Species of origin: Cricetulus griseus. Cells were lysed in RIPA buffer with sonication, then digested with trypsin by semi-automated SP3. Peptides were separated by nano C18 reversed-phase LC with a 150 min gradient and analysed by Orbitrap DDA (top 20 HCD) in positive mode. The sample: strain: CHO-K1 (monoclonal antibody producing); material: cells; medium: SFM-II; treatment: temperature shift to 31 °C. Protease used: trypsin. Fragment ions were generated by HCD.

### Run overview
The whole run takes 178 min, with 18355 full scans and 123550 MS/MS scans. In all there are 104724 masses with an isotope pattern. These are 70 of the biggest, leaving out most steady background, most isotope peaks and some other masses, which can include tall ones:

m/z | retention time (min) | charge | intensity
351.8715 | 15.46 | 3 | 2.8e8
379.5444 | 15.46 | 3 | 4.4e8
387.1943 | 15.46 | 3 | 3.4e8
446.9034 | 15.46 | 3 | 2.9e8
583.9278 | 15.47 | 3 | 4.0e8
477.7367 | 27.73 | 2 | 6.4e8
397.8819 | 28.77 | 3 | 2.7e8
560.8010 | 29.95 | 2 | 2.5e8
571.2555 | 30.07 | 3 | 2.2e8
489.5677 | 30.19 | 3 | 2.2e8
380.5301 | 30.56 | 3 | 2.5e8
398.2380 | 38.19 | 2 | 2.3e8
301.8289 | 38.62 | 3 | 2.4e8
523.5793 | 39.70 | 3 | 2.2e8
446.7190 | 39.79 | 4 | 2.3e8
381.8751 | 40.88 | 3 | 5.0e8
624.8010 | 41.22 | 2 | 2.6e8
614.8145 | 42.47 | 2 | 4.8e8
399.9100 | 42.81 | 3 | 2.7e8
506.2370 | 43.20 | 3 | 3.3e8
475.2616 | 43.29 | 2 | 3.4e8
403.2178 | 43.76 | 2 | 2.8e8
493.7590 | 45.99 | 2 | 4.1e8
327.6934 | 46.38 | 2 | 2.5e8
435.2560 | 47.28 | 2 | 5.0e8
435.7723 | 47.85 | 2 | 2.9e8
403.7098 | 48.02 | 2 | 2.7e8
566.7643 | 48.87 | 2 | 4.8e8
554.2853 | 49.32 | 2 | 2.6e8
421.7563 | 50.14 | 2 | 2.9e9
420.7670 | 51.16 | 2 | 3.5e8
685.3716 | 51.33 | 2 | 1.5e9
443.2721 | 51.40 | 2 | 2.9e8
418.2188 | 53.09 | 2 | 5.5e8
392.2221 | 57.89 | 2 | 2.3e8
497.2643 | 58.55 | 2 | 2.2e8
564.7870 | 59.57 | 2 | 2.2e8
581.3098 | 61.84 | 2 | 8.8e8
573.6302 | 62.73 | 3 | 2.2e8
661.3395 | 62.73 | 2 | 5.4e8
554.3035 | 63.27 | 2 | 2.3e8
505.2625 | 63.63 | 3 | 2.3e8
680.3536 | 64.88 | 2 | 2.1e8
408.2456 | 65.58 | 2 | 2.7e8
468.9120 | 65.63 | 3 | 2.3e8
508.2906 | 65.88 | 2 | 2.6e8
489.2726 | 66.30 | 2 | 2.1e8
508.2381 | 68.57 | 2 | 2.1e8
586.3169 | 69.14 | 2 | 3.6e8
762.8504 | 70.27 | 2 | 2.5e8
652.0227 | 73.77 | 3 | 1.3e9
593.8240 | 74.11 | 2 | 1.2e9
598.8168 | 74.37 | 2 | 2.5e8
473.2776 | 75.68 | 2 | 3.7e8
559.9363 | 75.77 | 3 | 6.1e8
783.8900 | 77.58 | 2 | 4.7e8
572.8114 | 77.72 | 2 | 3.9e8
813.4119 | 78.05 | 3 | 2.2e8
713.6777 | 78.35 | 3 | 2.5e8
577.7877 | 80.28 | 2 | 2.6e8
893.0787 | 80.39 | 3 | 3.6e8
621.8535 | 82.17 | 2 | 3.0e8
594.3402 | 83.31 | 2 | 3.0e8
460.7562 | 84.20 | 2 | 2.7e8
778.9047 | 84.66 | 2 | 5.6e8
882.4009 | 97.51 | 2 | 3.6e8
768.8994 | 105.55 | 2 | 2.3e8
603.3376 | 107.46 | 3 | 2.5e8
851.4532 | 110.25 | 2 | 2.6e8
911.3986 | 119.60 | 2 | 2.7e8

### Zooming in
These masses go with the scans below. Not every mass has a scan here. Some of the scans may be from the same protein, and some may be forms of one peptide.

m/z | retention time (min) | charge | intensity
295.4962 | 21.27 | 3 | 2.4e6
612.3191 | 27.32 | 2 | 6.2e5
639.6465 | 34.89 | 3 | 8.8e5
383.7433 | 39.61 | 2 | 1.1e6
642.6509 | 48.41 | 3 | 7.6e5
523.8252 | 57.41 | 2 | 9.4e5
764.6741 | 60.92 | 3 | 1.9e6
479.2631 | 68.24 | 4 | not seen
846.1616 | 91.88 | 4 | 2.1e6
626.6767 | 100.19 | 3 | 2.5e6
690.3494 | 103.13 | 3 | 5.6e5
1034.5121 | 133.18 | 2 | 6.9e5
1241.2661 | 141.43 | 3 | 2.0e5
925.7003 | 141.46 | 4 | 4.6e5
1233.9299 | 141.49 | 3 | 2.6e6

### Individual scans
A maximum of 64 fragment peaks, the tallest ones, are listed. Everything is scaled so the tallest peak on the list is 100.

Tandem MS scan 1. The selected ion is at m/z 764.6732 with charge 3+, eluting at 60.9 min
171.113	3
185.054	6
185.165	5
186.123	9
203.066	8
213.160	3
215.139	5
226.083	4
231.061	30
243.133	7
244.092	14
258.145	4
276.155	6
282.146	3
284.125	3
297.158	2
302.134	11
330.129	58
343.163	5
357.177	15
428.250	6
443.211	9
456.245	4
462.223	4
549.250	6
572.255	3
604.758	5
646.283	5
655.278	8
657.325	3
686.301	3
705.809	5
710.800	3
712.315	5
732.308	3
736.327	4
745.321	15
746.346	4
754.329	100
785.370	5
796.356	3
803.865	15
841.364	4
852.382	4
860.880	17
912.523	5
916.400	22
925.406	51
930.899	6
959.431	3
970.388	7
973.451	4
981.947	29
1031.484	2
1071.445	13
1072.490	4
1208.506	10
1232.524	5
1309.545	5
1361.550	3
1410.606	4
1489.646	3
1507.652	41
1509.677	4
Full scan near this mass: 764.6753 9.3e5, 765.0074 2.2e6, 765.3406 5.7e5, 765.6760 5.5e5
Match: DDVIENVPTTHTEEYSGEEK (very high, 99%)
Annotation:
171.113	3	?
185.054	6	?
185.165	5	internal-VI-CO
186.123	9	?
203.066	8	a2
213.160	3	internal-VI
215.139	5	internal-IE-CO
226.083	4	internal-EN-H2O
231.061	30	b2
243.133	7	internal-IE
244.092	14	internal-EN
258.145	4	y2-H2O
276.155	6	y2
282.146	3	?
284.125	3	?
297.158	2	?
302.134	11	a3
330.129	58	b3
343.163	5	internal-ENV
357.177	15	internal-IEN
428.250	6	?
443.211	9	b4
456.245	4	internal-VIEN
462.223	4	y4
549.250	6	y5
572.255	3	b5
604.758	5	y10^2
646.283	5	y11-H2O^2
655.278	8	y11^2
657.325	3	?
686.301	3	b6
705.809	5	y12^2
710.800	3	?
712.315	5	y6
732.308	3	?
736.327	4	?
745.321	15	y13-H2O^2
746.346	4	?
754.329	100	y13^2
785.370	5	b7
796.356	3	?
803.865	15	y14^2
841.364	4	y7
852.382	4	y15-NH3^2
860.880	17	y15^2
912.523	5	?
916.400	22	y16-H2O^2
925.406	51	y16^2
930.899	6	?
959.431	3	?
970.388	7	y8
973.451	4	?
981.947	29	y17^2
1031.484	2	y18^2
1071.445	13	y9
1072.490	4	?
1208.506	10	y10
1232.524	5	?
1309.545	5	y11
1361.550	3	?
1410.606	4	y12
1489.646	3	y13-H2O
1507.652	41	y13
1509.677	4	?

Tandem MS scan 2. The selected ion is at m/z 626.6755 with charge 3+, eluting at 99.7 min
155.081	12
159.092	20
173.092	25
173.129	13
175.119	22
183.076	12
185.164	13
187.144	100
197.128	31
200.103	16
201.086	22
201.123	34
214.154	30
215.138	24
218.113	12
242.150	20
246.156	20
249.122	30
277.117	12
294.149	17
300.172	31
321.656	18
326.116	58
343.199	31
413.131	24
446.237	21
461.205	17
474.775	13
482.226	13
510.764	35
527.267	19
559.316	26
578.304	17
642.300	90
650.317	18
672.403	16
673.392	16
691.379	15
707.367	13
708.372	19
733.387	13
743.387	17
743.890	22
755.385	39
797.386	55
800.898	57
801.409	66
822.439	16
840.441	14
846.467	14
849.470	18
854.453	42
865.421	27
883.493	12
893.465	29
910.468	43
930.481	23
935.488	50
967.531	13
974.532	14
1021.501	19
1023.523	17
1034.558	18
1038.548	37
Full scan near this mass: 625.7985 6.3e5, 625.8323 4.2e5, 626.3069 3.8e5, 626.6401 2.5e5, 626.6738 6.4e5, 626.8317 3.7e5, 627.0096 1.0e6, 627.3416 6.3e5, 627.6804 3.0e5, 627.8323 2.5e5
Match: no reliable match

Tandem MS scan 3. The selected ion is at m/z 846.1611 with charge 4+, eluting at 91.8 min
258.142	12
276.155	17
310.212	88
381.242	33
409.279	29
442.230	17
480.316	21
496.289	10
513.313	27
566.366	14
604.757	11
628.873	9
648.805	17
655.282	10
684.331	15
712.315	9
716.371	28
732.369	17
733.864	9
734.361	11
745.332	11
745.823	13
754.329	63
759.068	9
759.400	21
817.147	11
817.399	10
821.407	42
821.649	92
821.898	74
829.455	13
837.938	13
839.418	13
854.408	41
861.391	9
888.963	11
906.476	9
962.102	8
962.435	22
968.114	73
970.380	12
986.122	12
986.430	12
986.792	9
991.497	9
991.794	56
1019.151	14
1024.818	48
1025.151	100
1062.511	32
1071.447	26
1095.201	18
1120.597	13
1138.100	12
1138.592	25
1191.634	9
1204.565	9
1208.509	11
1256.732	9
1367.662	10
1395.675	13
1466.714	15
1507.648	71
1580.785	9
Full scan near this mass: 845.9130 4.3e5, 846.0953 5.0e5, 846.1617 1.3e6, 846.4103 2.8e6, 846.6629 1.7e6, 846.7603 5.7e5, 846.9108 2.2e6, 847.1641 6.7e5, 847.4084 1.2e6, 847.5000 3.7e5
Against scan 1, the neutral mass is about 1089.62 Da heavier. Shared peaks include scan 1's y2, y6, y9, y10, y10^2, y11^2, y13 and y13^2.
Match: VPLVAPEDLRDDVIENVPTTHTEEYSGEEK (high, 90%)
Annotation:
258.142	12	y2-H2O
276.155	17	y2
310.212	88	b3
381.242	33	?
409.279	29	b4
442.230	17	?
480.316	21	b5
496.289	10	?
513.313	27	?
566.366	14	?
604.757	11	y10^2
628.873	9	?
648.805	17	?
655.282	10	y11^2
684.331	15	?
712.315	9	y6
716.371	28	?
732.369	17	?
733.864	9	?
734.361	11	?
745.332	11	y13-H2O^2
745.823	13	y13-NH3^2
754.329	63	y13^2
759.068	9	?
759.400	21	?
817.147	11	?
817.399	10	?
821.407	42	?
821.649	92	?
821.898	74	?
829.455	13	?
837.938	13	?
839.418	13	?
854.408	41	y22^3
861.391	9	?
888.963	11	?
906.476	9	?
962.102	8	?
962.435	22	?
968.114	73	y25^3
970.380	12	?
986.122	12	?
986.430	12	?
986.792	9	?
991.497	9	?
991.794	56	y26^3
1019.151	14	?
1024.818	48	y27^3
1025.151	100	y27^3 isotope
1062.511	32	y28^3
1071.447	26	y9
1095.201	18	?
1120.597	13	?
1138.100	12	?
1138.592	25	?
1191.634	9	?
1204.565	9	?
1208.509	11	y10
1256.732	9	?
1367.662	10	?
1395.675	13	?
1466.714	15	?
1507.648	71	y13
1580.785	9	?

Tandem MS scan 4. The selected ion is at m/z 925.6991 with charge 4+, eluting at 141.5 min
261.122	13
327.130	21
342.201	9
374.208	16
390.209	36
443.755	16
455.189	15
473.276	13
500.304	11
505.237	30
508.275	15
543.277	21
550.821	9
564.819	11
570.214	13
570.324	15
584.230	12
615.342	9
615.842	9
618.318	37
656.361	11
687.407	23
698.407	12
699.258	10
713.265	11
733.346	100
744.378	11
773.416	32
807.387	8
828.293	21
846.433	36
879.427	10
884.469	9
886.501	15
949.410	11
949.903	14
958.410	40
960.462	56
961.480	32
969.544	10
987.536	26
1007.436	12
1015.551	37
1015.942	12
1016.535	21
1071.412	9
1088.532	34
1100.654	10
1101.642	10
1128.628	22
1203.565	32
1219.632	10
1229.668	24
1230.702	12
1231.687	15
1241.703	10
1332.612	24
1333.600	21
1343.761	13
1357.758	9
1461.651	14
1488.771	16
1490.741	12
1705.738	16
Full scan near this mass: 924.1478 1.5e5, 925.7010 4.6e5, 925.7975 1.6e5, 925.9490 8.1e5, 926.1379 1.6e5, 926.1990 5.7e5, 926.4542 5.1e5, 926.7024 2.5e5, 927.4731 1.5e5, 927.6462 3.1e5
Match: TLPYLVSNVIELLDVDPNDQEEDGANIDLDSQR (very high, 99%)
Annotation:
261.122	13	internal-PY
327.130	21	internal-DPN
342.201	9	internal-VIE
374.208	16	internal-LPY
390.209	36	y3
443.755	16	?
455.189	15	internal-PNDQ
473.276	13	internal-PYLV
500.304	11	?
505.237	30	y4
508.275	15	?
543.277	21	?
550.821	9	?
564.819	11	?
570.214	13	?
570.324	15	b5-H2O
584.230	12	internal-PNDQE
615.342	9	?
615.842	9	?
618.318	37	y5
656.361	11	?
687.407	23	b6
698.407	12	?
699.258	10	?
713.265	11	?
733.346	100	y6
744.378	11	?
773.416	32	?
807.387	8	?
828.293	21	?
846.433	36	y7
879.427	10	?
884.469	9	?
886.501	15	?
949.410	11	y17-H2O^2
949.903	14	y17-NH3^2
958.410	40	y17^2
960.462	56	y8
961.480	32	?
969.544	10	b9-H2O
987.536	26	b9
1007.436	12	y18-NH3^2
1015.551	37	?
1015.942	12	y18^2
1016.535	21	?
1071.412	9	?
1088.532	34	y10
1100.654	10	b10
1101.642	10	?
1128.628	22	?
1203.565	32	y11
1219.632	10	?
1229.668	24	b11
1230.702	12	?
1231.687	15	?
1241.703	10	?
1332.612	24	y12
1333.600	21	?
1343.761	13	?
1357.758	9	?
1461.651	14	y13
1488.771	16	?
1490.741	12	?
1705.738	16	?

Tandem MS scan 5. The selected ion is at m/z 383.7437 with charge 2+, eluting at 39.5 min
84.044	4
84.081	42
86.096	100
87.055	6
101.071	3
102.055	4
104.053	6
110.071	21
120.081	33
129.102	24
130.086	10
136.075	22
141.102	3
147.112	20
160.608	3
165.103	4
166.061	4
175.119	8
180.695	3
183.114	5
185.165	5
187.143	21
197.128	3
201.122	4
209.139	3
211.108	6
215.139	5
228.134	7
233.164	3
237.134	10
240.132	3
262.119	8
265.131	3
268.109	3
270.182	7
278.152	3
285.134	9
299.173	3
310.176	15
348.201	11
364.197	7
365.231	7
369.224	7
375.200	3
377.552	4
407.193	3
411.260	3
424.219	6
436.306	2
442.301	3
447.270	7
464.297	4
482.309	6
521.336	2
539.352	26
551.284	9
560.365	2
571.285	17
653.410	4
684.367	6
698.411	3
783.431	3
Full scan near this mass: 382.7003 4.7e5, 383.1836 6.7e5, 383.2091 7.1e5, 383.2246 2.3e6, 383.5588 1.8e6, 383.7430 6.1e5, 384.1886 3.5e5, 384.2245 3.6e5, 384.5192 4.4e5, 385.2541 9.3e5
Match: INPPVVK (high, 90%)
Annotation:
84.044	4	?
84.081	42	K-NH3 immonium
86.096	100	L/I immonium
87.055	6	N immonium
101.071	3	?
102.055	4	?
104.053	6	?
110.071	21	?
120.081	33	?
129.102	24	y1-H2O
130.086	10	y1-NH3
136.075	22	?
141.102	3	?
147.112	20	y1
160.608	3	?
165.103	4	?
166.061	4	?
175.119	8	?
180.695	3	?
183.114	5	?
185.165	5	?
187.143	21	?
197.128	3	?
201.122	4	?
209.139	3	?
211.108	6	b2-NH3
215.139	5	?
228.134	7	b2
233.164	3	?
237.134	10	?
240.132	3	?
262.119	8	?
265.131	3	?
268.109	3	?
270.182	7	y5^2
278.152	3	?
285.134	9	?
299.173	3	?
310.176	15	?
348.201	11	?
364.197	7	?
365.231	7	?
369.224	7	?
375.200	3	?
377.552	4	?
407.193	3	?
411.260	3	?
424.219	6	?
436.306	2	?
442.301	3	y4
447.270	7	?
464.297	4	?
482.309	6	?
521.336	2	?
539.352	26	y5
551.284	9	?
560.365	2	?
571.285	17	?
653.410	4	?
684.367	6	?
698.411	3	?
783.431	3	?
Another precursor seems to contribute: KVHVIFNYK (3+), giving 310.176 [y2], 365.231 [b3], 424.219 [y3], 464.297 [b4], 571.285 [y4], 684.367 [y5]

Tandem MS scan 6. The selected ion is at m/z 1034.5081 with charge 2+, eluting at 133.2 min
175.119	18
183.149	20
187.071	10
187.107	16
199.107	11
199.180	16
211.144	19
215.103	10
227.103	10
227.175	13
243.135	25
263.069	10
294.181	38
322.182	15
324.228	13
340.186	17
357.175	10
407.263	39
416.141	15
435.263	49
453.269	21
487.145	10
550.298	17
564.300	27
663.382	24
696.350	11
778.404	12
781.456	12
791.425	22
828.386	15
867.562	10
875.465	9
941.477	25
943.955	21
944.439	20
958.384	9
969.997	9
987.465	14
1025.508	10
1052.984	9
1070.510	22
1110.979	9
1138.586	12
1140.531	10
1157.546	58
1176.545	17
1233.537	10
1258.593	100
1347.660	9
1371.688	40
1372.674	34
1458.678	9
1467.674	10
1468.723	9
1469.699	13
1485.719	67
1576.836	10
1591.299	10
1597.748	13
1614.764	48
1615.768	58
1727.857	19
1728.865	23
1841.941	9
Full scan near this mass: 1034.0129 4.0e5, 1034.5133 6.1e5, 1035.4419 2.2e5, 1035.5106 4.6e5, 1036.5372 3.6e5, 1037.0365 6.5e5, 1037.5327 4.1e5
Match: EPLLENLTSEYDLDLFR as its M+1 isotope (high, 90%)
Annotation:
175.119	18	y1
183.149	20	internal-PL-CO
187.071	10	?
187.107	16	?
199.107	11	a2
199.180	16	internal-LL-CO
211.144	19	internal-PL
215.103	10	?
227.103	10	b2
227.175	13	internal-LL
243.135	25	internal-LE
263.069	10	?
294.181	38	?
322.182	15	y2
324.228	13	internal-PLL
340.186	17	b3
357.175	10	internal-LEN
407.263	39	?
416.141	15	?
435.263	49	y3
453.269	21	b4
487.145	10	?
550.298	17	y4
564.300	27	b5-H2O
663.382	24	y5
696.350	11	b6
778.404	12	y6
781.456	12	?
791.425	22	b7-H2O
828.386	15	?
867.562	10	?
875.465	9	?
941.477	25	y7
943.955	21	?
944.439	20	?
958.384	9	?
969.997	9	?
987.465	14	?
1025.508	10	precursor-NH3^2
1052.984	9	?
1070.510	22	y8
1110.979	9	?
1138.586	12	?
1140.531	10	y9-NH3
1157.546	58	y9
1176.545	17	?
1233.537	10	?
1258.593	100	y10
1347.660	9	?
1371.688	40	y11
1372.674	34	?
1458.678	9	?
1467.674	10	?
1468.723	9	?
1469.699	13	?
1485.719	67	y12
1576.836	10	?
1591.299	10	?
1597.748	13	y13-NH3
1614.764	48	y13
1615.768	58	y13 isotope
1727.857	19	y14
1728.865	23	y14 isotope
1841.941	9	?

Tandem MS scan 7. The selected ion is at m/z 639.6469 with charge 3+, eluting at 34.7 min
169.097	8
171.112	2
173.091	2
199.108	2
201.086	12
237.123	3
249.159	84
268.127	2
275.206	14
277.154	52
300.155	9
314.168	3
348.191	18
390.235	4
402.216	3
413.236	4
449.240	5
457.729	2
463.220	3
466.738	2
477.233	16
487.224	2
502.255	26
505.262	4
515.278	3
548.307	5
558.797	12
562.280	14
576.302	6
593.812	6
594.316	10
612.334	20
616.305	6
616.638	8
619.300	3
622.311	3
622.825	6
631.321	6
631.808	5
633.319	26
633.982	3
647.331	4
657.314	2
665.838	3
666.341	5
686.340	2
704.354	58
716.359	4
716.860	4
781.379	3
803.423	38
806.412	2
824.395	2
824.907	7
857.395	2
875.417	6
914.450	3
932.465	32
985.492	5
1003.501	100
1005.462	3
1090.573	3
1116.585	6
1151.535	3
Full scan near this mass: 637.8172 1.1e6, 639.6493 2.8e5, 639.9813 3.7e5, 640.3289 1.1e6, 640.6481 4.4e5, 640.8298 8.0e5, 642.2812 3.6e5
Match: APTSETSGPPSVGHPPPSSK (high, 90%)
Annotation:
169.097	8	b2
171.112	2	?
173.091	2	?
199.108	2	?
201.086	12	?
237.123	3	?
249.159	84	?
268.127	2	?
275.206	14	?
277.154	52	?
300.155	9	?
314.168	3	?
348.191	18	?
390.235	4	?
402.216	3	?
413.236	4	?
449.240	5	?
457.729	2	?
463.220	3	?
466.738	2	?
477.233	16	?
487.224	2	?
502.255	26	?
505.262	4	?
515.278	3	y5
548.307	5	?
558.797	12	?
562.280	14	?
576.302	6	?
593.812	6	y12^2
594.316	10	y6-H2O
612.334	20	y6
616.305	6	?
616.638	8	?
619.300	3	?
622.311	3	?
622.825	6	?
631.321	6	?
631.808	5	?
633.319	26	?
633.982	3	precursor-NH3^3
647.331	4	?
657.314	2	?
665.838	3	y14^2
666.341	5	?
686.340	2	?
704.354	58	?
716.359	4	y15^2
716.860	4	y15^2 isotope
781.379	3	?
803.423	38	?
806.412	2	y8
824.395	2	y17^2
824.907	7	?
857.395	2	?
875.417	6	?
914.450	3	y19-H2O^2
932.465	32	?
985.492	5	?
1003.501	100	?
1005.462	3	?
1090.573	3	?
1116.585	6	?
1151.535	3	?
Another precursor seems to contribute: YLAEVAAGDDKK (2+), giving 275.206 [y2], 277.154 [b2], 348.191 [b3], 390.235 [y3], 477.233 [b4], 505.262 [y4], 562.280 [y5], 576.302 [b5], 633.319 [y6], 704.354 [y7], 803.423 [y8], 932.465 [y9], 1003.501 [y10], 1116.585 [y11]

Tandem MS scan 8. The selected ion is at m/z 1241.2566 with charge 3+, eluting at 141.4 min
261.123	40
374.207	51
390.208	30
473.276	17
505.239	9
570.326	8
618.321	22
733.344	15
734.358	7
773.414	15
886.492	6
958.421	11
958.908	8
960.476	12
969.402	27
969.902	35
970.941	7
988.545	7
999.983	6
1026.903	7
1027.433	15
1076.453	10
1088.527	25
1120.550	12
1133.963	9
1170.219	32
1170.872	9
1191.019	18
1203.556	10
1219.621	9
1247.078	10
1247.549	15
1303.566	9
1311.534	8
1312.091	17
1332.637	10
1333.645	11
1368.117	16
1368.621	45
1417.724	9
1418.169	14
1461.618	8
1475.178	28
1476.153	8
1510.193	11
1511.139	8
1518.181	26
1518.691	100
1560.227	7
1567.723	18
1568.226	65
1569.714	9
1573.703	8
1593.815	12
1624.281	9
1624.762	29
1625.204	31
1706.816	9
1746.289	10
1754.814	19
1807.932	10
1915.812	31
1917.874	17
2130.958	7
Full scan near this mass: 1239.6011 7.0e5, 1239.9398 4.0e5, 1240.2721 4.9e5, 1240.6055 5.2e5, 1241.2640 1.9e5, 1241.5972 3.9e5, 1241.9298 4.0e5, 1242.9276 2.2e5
Relative to scan 4, the neutral mass is about 21.98 Da heavier. The peaks in common include that scan's y3, y4, y5, y6, y8, y10, y11 and y17^2.
Match: TLPYLVSNVIELLDVDPNDQEEDGANIDLDSQR with a sodium ion in place of a proton (+21.982 Da) (unlocalised) (high, 90%)
Annotation:
261.123	40	?
374.207	51	internal-LPY
390.208	30	y3
473.276	17	internal-PYLV
505.239	9	y4
570.326	8	b5-H2O
618.321	22	y5
733.344	15	y6
734.358	7	?
773.414	15	?
886.492	6	?
958.421	11	y17^2
958.908	8	?
960.476	12	y8
969.402	27	?
969.902	35	?
970.941	7	?
988.545	7	?
999.983	6	?
1026.903	7	y18^2
1027.433	15	?
1076.453	10	y19^2
1088.527	25	y10
1120.550	12	?
1133.963	9	y20^2
1170.219	32	?
1170.872	9	?
1191.019	18	?
1203.556	10	y11
1219.621	9	?
1247.078	10	?
1247.549	15	?
1303.566	9	?
1311.534	8	?
1312.091	17	?
1332.637	10	?
1333.645	11	?
1368.117	16	y24^2
1368.621	45	y24^2 isotope
1417.724	9	?
1418.169	14	?
1461.618	8	y13
1475.178	28	?
1476.153	8	?
1510.193	11	?
1511.139	8	?
1518.181	26	y27^2
1518.691	100	?
1560.227	7	?
1567.723	18	y28^2
1568.226	65	y28^2 isotope
1569.714	9	?
1573.703	8	?
1593.815	12	?
1624.281	9	y29^2
1624.762	29	?
1625.204	31	?
1706.816	9	?
1746.289	10	?
1754.814	19	?
1807.932	10	?
1915.812	31	y17
1917.874	17	?
2130.958	7	?

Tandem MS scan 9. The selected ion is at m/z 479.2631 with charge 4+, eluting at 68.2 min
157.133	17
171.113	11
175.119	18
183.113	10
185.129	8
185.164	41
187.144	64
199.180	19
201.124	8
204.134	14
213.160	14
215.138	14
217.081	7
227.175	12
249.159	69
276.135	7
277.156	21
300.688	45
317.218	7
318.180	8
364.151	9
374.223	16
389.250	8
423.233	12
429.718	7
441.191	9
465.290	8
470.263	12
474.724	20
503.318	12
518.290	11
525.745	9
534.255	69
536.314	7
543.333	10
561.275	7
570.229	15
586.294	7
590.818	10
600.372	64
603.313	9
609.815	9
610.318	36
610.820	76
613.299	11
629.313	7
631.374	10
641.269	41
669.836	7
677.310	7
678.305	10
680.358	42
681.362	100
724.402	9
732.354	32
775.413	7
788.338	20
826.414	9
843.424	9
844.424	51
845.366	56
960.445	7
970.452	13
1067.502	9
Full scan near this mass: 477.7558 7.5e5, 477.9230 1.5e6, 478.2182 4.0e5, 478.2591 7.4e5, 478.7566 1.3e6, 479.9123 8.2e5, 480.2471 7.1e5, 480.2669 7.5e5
Match: not identified

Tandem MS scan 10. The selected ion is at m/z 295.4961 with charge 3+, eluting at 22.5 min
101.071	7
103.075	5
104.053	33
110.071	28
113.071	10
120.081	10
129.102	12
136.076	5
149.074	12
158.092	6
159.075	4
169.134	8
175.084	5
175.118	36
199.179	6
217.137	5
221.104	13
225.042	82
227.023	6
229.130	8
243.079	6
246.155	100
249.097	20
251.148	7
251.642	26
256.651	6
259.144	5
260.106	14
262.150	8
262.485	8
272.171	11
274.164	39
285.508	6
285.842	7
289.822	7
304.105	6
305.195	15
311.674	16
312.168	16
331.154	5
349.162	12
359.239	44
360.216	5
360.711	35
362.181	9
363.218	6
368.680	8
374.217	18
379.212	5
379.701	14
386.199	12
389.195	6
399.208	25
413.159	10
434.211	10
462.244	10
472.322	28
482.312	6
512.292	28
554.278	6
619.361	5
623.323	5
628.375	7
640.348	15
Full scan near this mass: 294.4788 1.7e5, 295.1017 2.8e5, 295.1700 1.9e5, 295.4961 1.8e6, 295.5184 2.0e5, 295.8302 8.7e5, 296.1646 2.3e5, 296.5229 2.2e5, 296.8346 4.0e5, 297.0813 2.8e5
Match: IMQIHSR (very high, 98%)
Annotation:
101.071	7	Q immonium
103.075	5	?
104.053	33	M immonium
110.071	28	H immonium
113.071	10	?
120.081	10	?
129.102	12	?
136.076	5	?
149.074	12	?
158.092	6	y1-NH3
159.075	4	?
169.134	8	?
175.084	5	?
175.118	36	y1
199.179	6	?
217.137	5	a2
221.104	13	?
225.042	82	?
227.023	6	?
229.130	8	?
243.079	6	?
246.155	100	?
249.097	20	?
251.148	7	?
251.642	26	?
256.651	6	y4^2
259.144	5	?
260.106	14	?
262.150	8	y2
262.485	8	?
272.171	11	?
274.164	39	?
285.508	6	?
285.842	7	?
289.822	7	precursor-NH3^3
304.105	6	?
305.195	15	?
311.674	16	y5-H2O^2
312.168	16	b5^2
331.154	5	?
349.162	12	?
359.239	44	?
360.216	5	?
360.711	35	?
362.181	9	?
363.218	6	?
368.680	8	?
374.217	18	?
379.212	5	?
379.701	14	?
386.199	12	y6^2
389.195	6	?
399.208	25	y3
413.159	10	?
434.211	10	?
462.244	10	?
472.322	28	?
482.312	6	?
512.292	28	y4
554.278	6	?
619.361	5	?
623.323	5	b5
628.375	7	?
640.348	15	y5

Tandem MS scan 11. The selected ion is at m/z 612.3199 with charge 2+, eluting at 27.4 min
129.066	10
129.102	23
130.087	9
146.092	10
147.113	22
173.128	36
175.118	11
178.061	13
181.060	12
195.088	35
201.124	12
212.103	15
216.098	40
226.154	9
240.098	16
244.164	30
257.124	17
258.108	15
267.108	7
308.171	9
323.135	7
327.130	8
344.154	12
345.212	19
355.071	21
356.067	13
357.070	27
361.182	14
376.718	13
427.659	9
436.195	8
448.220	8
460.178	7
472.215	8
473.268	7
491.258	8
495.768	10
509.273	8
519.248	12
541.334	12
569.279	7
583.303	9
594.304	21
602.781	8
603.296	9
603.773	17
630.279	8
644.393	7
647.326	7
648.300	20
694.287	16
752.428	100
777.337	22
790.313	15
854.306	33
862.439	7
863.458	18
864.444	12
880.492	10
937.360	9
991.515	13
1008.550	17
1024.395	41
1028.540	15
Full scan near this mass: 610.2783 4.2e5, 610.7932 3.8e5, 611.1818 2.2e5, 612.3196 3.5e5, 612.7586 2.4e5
Match: SQQQPNPVTPK (very high, 99%)
Annotation:
129.066	10	?
129.102	23	y1-H2O
130.087	9	y1-NH3
146.092	10	?
147.113	22	y1
173.128	36	?
175.118	11	?
178.061	13	?
181.060	12	?
195.088	35	?
201.124	12	?
212.103	15	?
216.098	40	b2
226.154	9	y2-H2O
240.098	16	?
244.164	30	y2
257.124	17	?
258.108	15	?
267.108	7	?
308.171	9	?
323.135	7	?
327.130	8	b3-NH3
344.154	12	b3
345.212	19	y3
355.071	21	?
356.067	13	?
357.070	27	?
361.182	14	?
376.718	13	y7^2
427.659	9	?
436.195	8	?
448.220	8	?
460.178	7	?
472.215	8	b4
473.268	7	?
491.258	8	?
495.768	10	y9-H2O^2
509.273	8	internal-PNPVT
519.248	12	?
541.334	12	y5
569.279	7	?
583.303	9	?
594.304	21	?
602.781	8	?
603.296	9	?
603.773	17	?
630.279	8	?
644.393	7	?
647.326	7	?
648.300	20	?
694.287	16	?
752.428	100	y7
777.337	22	?
790.313	15	?
854.306	33	?
862.439	7	?
863.458	18	y8-NH3
864.444	12	?
880.492	10	y8
937.360	9	?
991.515	13	y9-NH3
1008.550	17	y9
1024.395	41	?
1028.540	15	?

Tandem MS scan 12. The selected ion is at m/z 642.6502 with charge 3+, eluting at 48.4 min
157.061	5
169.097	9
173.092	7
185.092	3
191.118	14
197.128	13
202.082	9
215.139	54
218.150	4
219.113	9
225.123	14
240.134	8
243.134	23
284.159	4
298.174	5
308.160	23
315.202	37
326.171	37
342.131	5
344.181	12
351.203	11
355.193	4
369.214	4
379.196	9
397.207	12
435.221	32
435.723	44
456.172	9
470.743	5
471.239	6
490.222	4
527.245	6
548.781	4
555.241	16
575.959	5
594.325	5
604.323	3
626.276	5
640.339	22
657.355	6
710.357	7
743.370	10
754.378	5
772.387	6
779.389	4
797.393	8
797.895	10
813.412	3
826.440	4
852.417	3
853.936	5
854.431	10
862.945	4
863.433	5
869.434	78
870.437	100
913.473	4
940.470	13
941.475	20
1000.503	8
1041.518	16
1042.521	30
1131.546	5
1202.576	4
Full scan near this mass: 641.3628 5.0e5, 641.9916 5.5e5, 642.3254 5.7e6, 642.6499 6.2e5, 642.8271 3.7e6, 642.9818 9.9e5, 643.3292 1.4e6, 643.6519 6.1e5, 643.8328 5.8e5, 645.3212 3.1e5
Match: SNPAAPSVAMSSSVPHSTAK (high, 90%)
Annotation:
157.061	5	?
169.097	9	?
173.092	7	?
185.092	3	?
191.118	14	?
197.128	13	?
202.082	9	b2
215.139	54	?
218.150	4	y2
219.113	9	?
225.123	14	?
240.134	8	?
243.134	23	?
284.159	4	?
298.174	5	?
308.160	23	?
315.202	37	?
326.171	37	?
342.131	5	?
344.181	12	?
351.203	11	?
355.193	4	?
369.214	4	?
379.196	9	?
397.207	12	?
435.221	32	?
435.723	44	?
456.172	9	?
470.743	5	?
471.239	6	?
490.222	4	?
527.245	6	?
548.781	4	?
555.241	16	?
575.959	5	?
594.325	5	?
604.323	3	?
626.276	5	?
640.339	22	y6
657.355	6	?
710.357	7	?
743.370	10	y15^2
754.378	5	?
772.387	6	?
779.389	4	?
797.393	8	?
797.895	10	?
813.412	3	?
826.440	4	y8
852.417	3	?
853.936	5	y18-H2O^2
854.431	10	y18-H2O^2 isotope
862.945	4	?
863.433	5	?
869.434	78	?
870.437	100	?
913.473	4	y9
940.470	13	?
941.475	20	?
1000.503	8	y10
1041.518	16	?
1042.521	30	?
1131.546	5	y11
1202.576	4	y12
Another precursor seems to contribute: ELTAPDENVPAK (2+), giving 243.134 [b2], 315.202 [y3], 344.181 [b3], 657.355 [y6], 772.387 [y7], 869.434 [y8], 940.470 [y9], 1041.518 [y10]

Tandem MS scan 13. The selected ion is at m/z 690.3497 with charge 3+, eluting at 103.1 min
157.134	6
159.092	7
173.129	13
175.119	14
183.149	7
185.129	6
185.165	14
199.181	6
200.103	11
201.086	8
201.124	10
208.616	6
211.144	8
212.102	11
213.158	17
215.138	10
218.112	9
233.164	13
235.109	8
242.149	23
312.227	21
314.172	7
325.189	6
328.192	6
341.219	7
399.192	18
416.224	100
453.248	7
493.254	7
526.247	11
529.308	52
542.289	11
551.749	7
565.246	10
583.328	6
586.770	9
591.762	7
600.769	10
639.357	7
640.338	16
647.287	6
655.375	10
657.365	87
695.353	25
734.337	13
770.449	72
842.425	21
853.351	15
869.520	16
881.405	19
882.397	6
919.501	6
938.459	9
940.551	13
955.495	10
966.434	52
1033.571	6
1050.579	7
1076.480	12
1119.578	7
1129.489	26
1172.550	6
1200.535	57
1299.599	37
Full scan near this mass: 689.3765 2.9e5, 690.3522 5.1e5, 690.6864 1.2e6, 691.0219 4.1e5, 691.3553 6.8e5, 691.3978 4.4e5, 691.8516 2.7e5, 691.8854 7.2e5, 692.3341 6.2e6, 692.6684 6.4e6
Match: SIGMHPDDIYAVIQIPGSR (very high, 99%)
Annotation:
157.134	6	?
159.092	7	?
173.129	13	a2
175.119	14	y1
183.149	7	internal-IP-CO
185.129	6	?
185.165	14	internal-VI-CO
199.181	6	?
200.103	11	y4-NH3^2
201.086	8	?
201.124	10	b2
208.616	6	y4^2
211.144	8	internal-IP
212.102	11	?
213.158	17	internal-VI
215.138	10	?
218.112	9	?
233.164	13	?
235.109	8	internal-YA
242.149	23	internal-IQ
312.227	21	?
314.172	7	?
325.189	6	?
328.192	6	?
341.219	7	internal-VIQ
399.192	18	y4-NH3
416.224	100	y4
453.248	7	?
493.254	7	?
526.247	11	b5
529.308	52	y5
542.289	11	?
551.749	7	?
565.246	10	b10^2
583.328	6	?
586.770	9	?
591.762	7	b11-H2O^2
600.769	10	b11^2
639.357	7	y6-H2O
640.338	16	y6-NH3
647.287	6	?
655.375	10	?
657.365	87	y6
695.353	25	?
734.337	13	?
770.449	72	y7
842.425	21	?
853.351	15	b8
869.520	16	y8
881.405	19	?
882.397	6	?
919.501	6	?
938.459	9	?
940.551	13	y9
955.495	10	?
966.434	52	b9
1033.571	6	?
1050.579	7	?
1076.480	12	?
1119.578	7	?
1129.489	26	b10
1172.550	6	?
1200.535	57	b11
1299.599	37	b12

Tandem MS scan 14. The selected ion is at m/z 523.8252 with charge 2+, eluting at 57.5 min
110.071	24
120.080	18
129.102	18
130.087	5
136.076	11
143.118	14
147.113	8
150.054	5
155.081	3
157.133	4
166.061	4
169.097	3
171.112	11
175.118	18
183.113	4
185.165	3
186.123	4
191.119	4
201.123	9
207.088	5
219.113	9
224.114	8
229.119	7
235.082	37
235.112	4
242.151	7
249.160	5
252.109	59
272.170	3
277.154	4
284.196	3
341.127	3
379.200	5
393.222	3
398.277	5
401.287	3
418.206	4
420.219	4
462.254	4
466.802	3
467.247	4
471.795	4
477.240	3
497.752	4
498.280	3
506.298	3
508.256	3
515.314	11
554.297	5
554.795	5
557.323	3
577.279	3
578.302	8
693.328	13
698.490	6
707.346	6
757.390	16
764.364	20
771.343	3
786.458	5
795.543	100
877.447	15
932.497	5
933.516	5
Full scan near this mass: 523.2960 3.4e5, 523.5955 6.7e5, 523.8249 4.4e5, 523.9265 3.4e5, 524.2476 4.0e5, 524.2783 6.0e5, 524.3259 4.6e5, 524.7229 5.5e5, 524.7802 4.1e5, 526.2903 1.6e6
Match: NHPALILIR (very high, 99%)
Annotation:
110.071	24	H immonium
120.080	18	?
129.102	18	?
130.087	5	?
136.076	11	?
143.118	14	?
147.113	8	?
150.054	5	?
155.081	3	?
157.133	4	?
166.061	4	?
169.097	3	internal-PA
171.112	11	?
175.118	18	y1
183.113	4	?
185.165	3	?
186.123	4	?
191.119	4	?
201.123	9	?
207.088	5	?
219.113	9	?
224.114	8	a2
229.119	7	?
235.082	37	b2-NH3
235.112	4	?
242.151	7	?
249.160	5	?
252.109	59	b2
272.170	3	?
277.154	4	?
284.196	3	?
341.127	3	?
379.200	5	?
393.222	3	?
398.277	5	y7^2
401.287	3	y3
418.206	4	?
420.219	4	?
462.254	4	?
466.802	3	y8^2
467.247	4	?
471.795	4	?
477.240	3	?
497.752	4	?
498.280	3	?
506.298	3	?
508.256	3	?
515.314	11	precursor-NH3^2
554.297	5	?
554.795	5	?
557.323	3	?
577.279	3	?
578.302	8	?
693.328	13	?
698.490	6	y6
707.346	6	?
757.390	16	?
764.364	20	?
771.343	3	?
786.458	5	?
795.543	100	y7
877.447	15	?
932.497	5	?
933.516	5	?
Another precursor seems to contribute: AVLADFQQR (2+), giving 171.112 [b2], 284.196 [b3], 578.302 [y4], 693.328 [y5], 764.364 [y6], 877.447 [y7]

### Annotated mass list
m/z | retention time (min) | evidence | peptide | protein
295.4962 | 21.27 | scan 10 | IMQIHSR | Psmc3
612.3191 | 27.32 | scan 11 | SQQQPNPVTPK | Kat7
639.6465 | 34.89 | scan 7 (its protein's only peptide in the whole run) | APTSETSGPPSVGHPPPSSK | Sra1 (rests on one peptide)
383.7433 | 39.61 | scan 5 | INPPVVK | Nup214
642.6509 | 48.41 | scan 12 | SNPAAPSVAMSSSVPHSTAK | Nup214
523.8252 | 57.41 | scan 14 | NHPALILIR | Tbrg4
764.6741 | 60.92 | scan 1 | DDVIENVPTTHTEEYSGEEK | Prmt5
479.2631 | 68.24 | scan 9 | unknown | -
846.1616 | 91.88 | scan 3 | VPLVAPEDLRDDVIENVPTTHTEEYSGEEK | Prmt5
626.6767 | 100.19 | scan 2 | unknown | -
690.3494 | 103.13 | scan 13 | SIGMHPDDIYAVIQIPGSR | LOW QUALITY PROTEIN: zinc finger CCHC domain-containing protein 3 (A0A9J7FK84)
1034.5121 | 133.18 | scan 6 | EPLLENLTSEYDLDLFR as its M+1 isotope | Kat7
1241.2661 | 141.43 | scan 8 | TLPYLVSNVIELLDVDPNDQEEDGANIDLDSQR and a sodium ion in place of a proton (+21.982 Da), position not fixed by the fragments | Psmc3
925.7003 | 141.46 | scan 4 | TLPYLVSNVIELLDVDPNDQEEDGANIDLDSQR | Psmc3
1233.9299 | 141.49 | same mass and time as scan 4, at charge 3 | TLPYLVSNVIELLDVDPNDQEEDGANIDLDSQR | Psmc3

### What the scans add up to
- Scans 1 and 3: 2 peptides of Protein arginine N-methyltransferase 5 (Prmt5, A0A8C2M5Z9). These scans cover residues 155-184 of its 637 residues.
- Scans 4, 8 and 10: 2 peptides of Proteasome (prosome, macropain) 26S subunit, ATPase 3 (Psmc3, A0A8C2QDK8). These scans cover residues 88-120 and 368-374 of its 447 residues.
- Scans 5 and 12: 2 peptides of Nuclear pore complex protein Nup214 (Nup214, A0A9J7JWP6). These scans cover residues 666-672 and 1124-1143 of its 2079 residues.
- Scans 6 and 11: 2 peptides of Histone acetyltransferase (Kat7, A0A9J7GA13). These scans cover residues 91-101 and 306-322 of its 622 residues.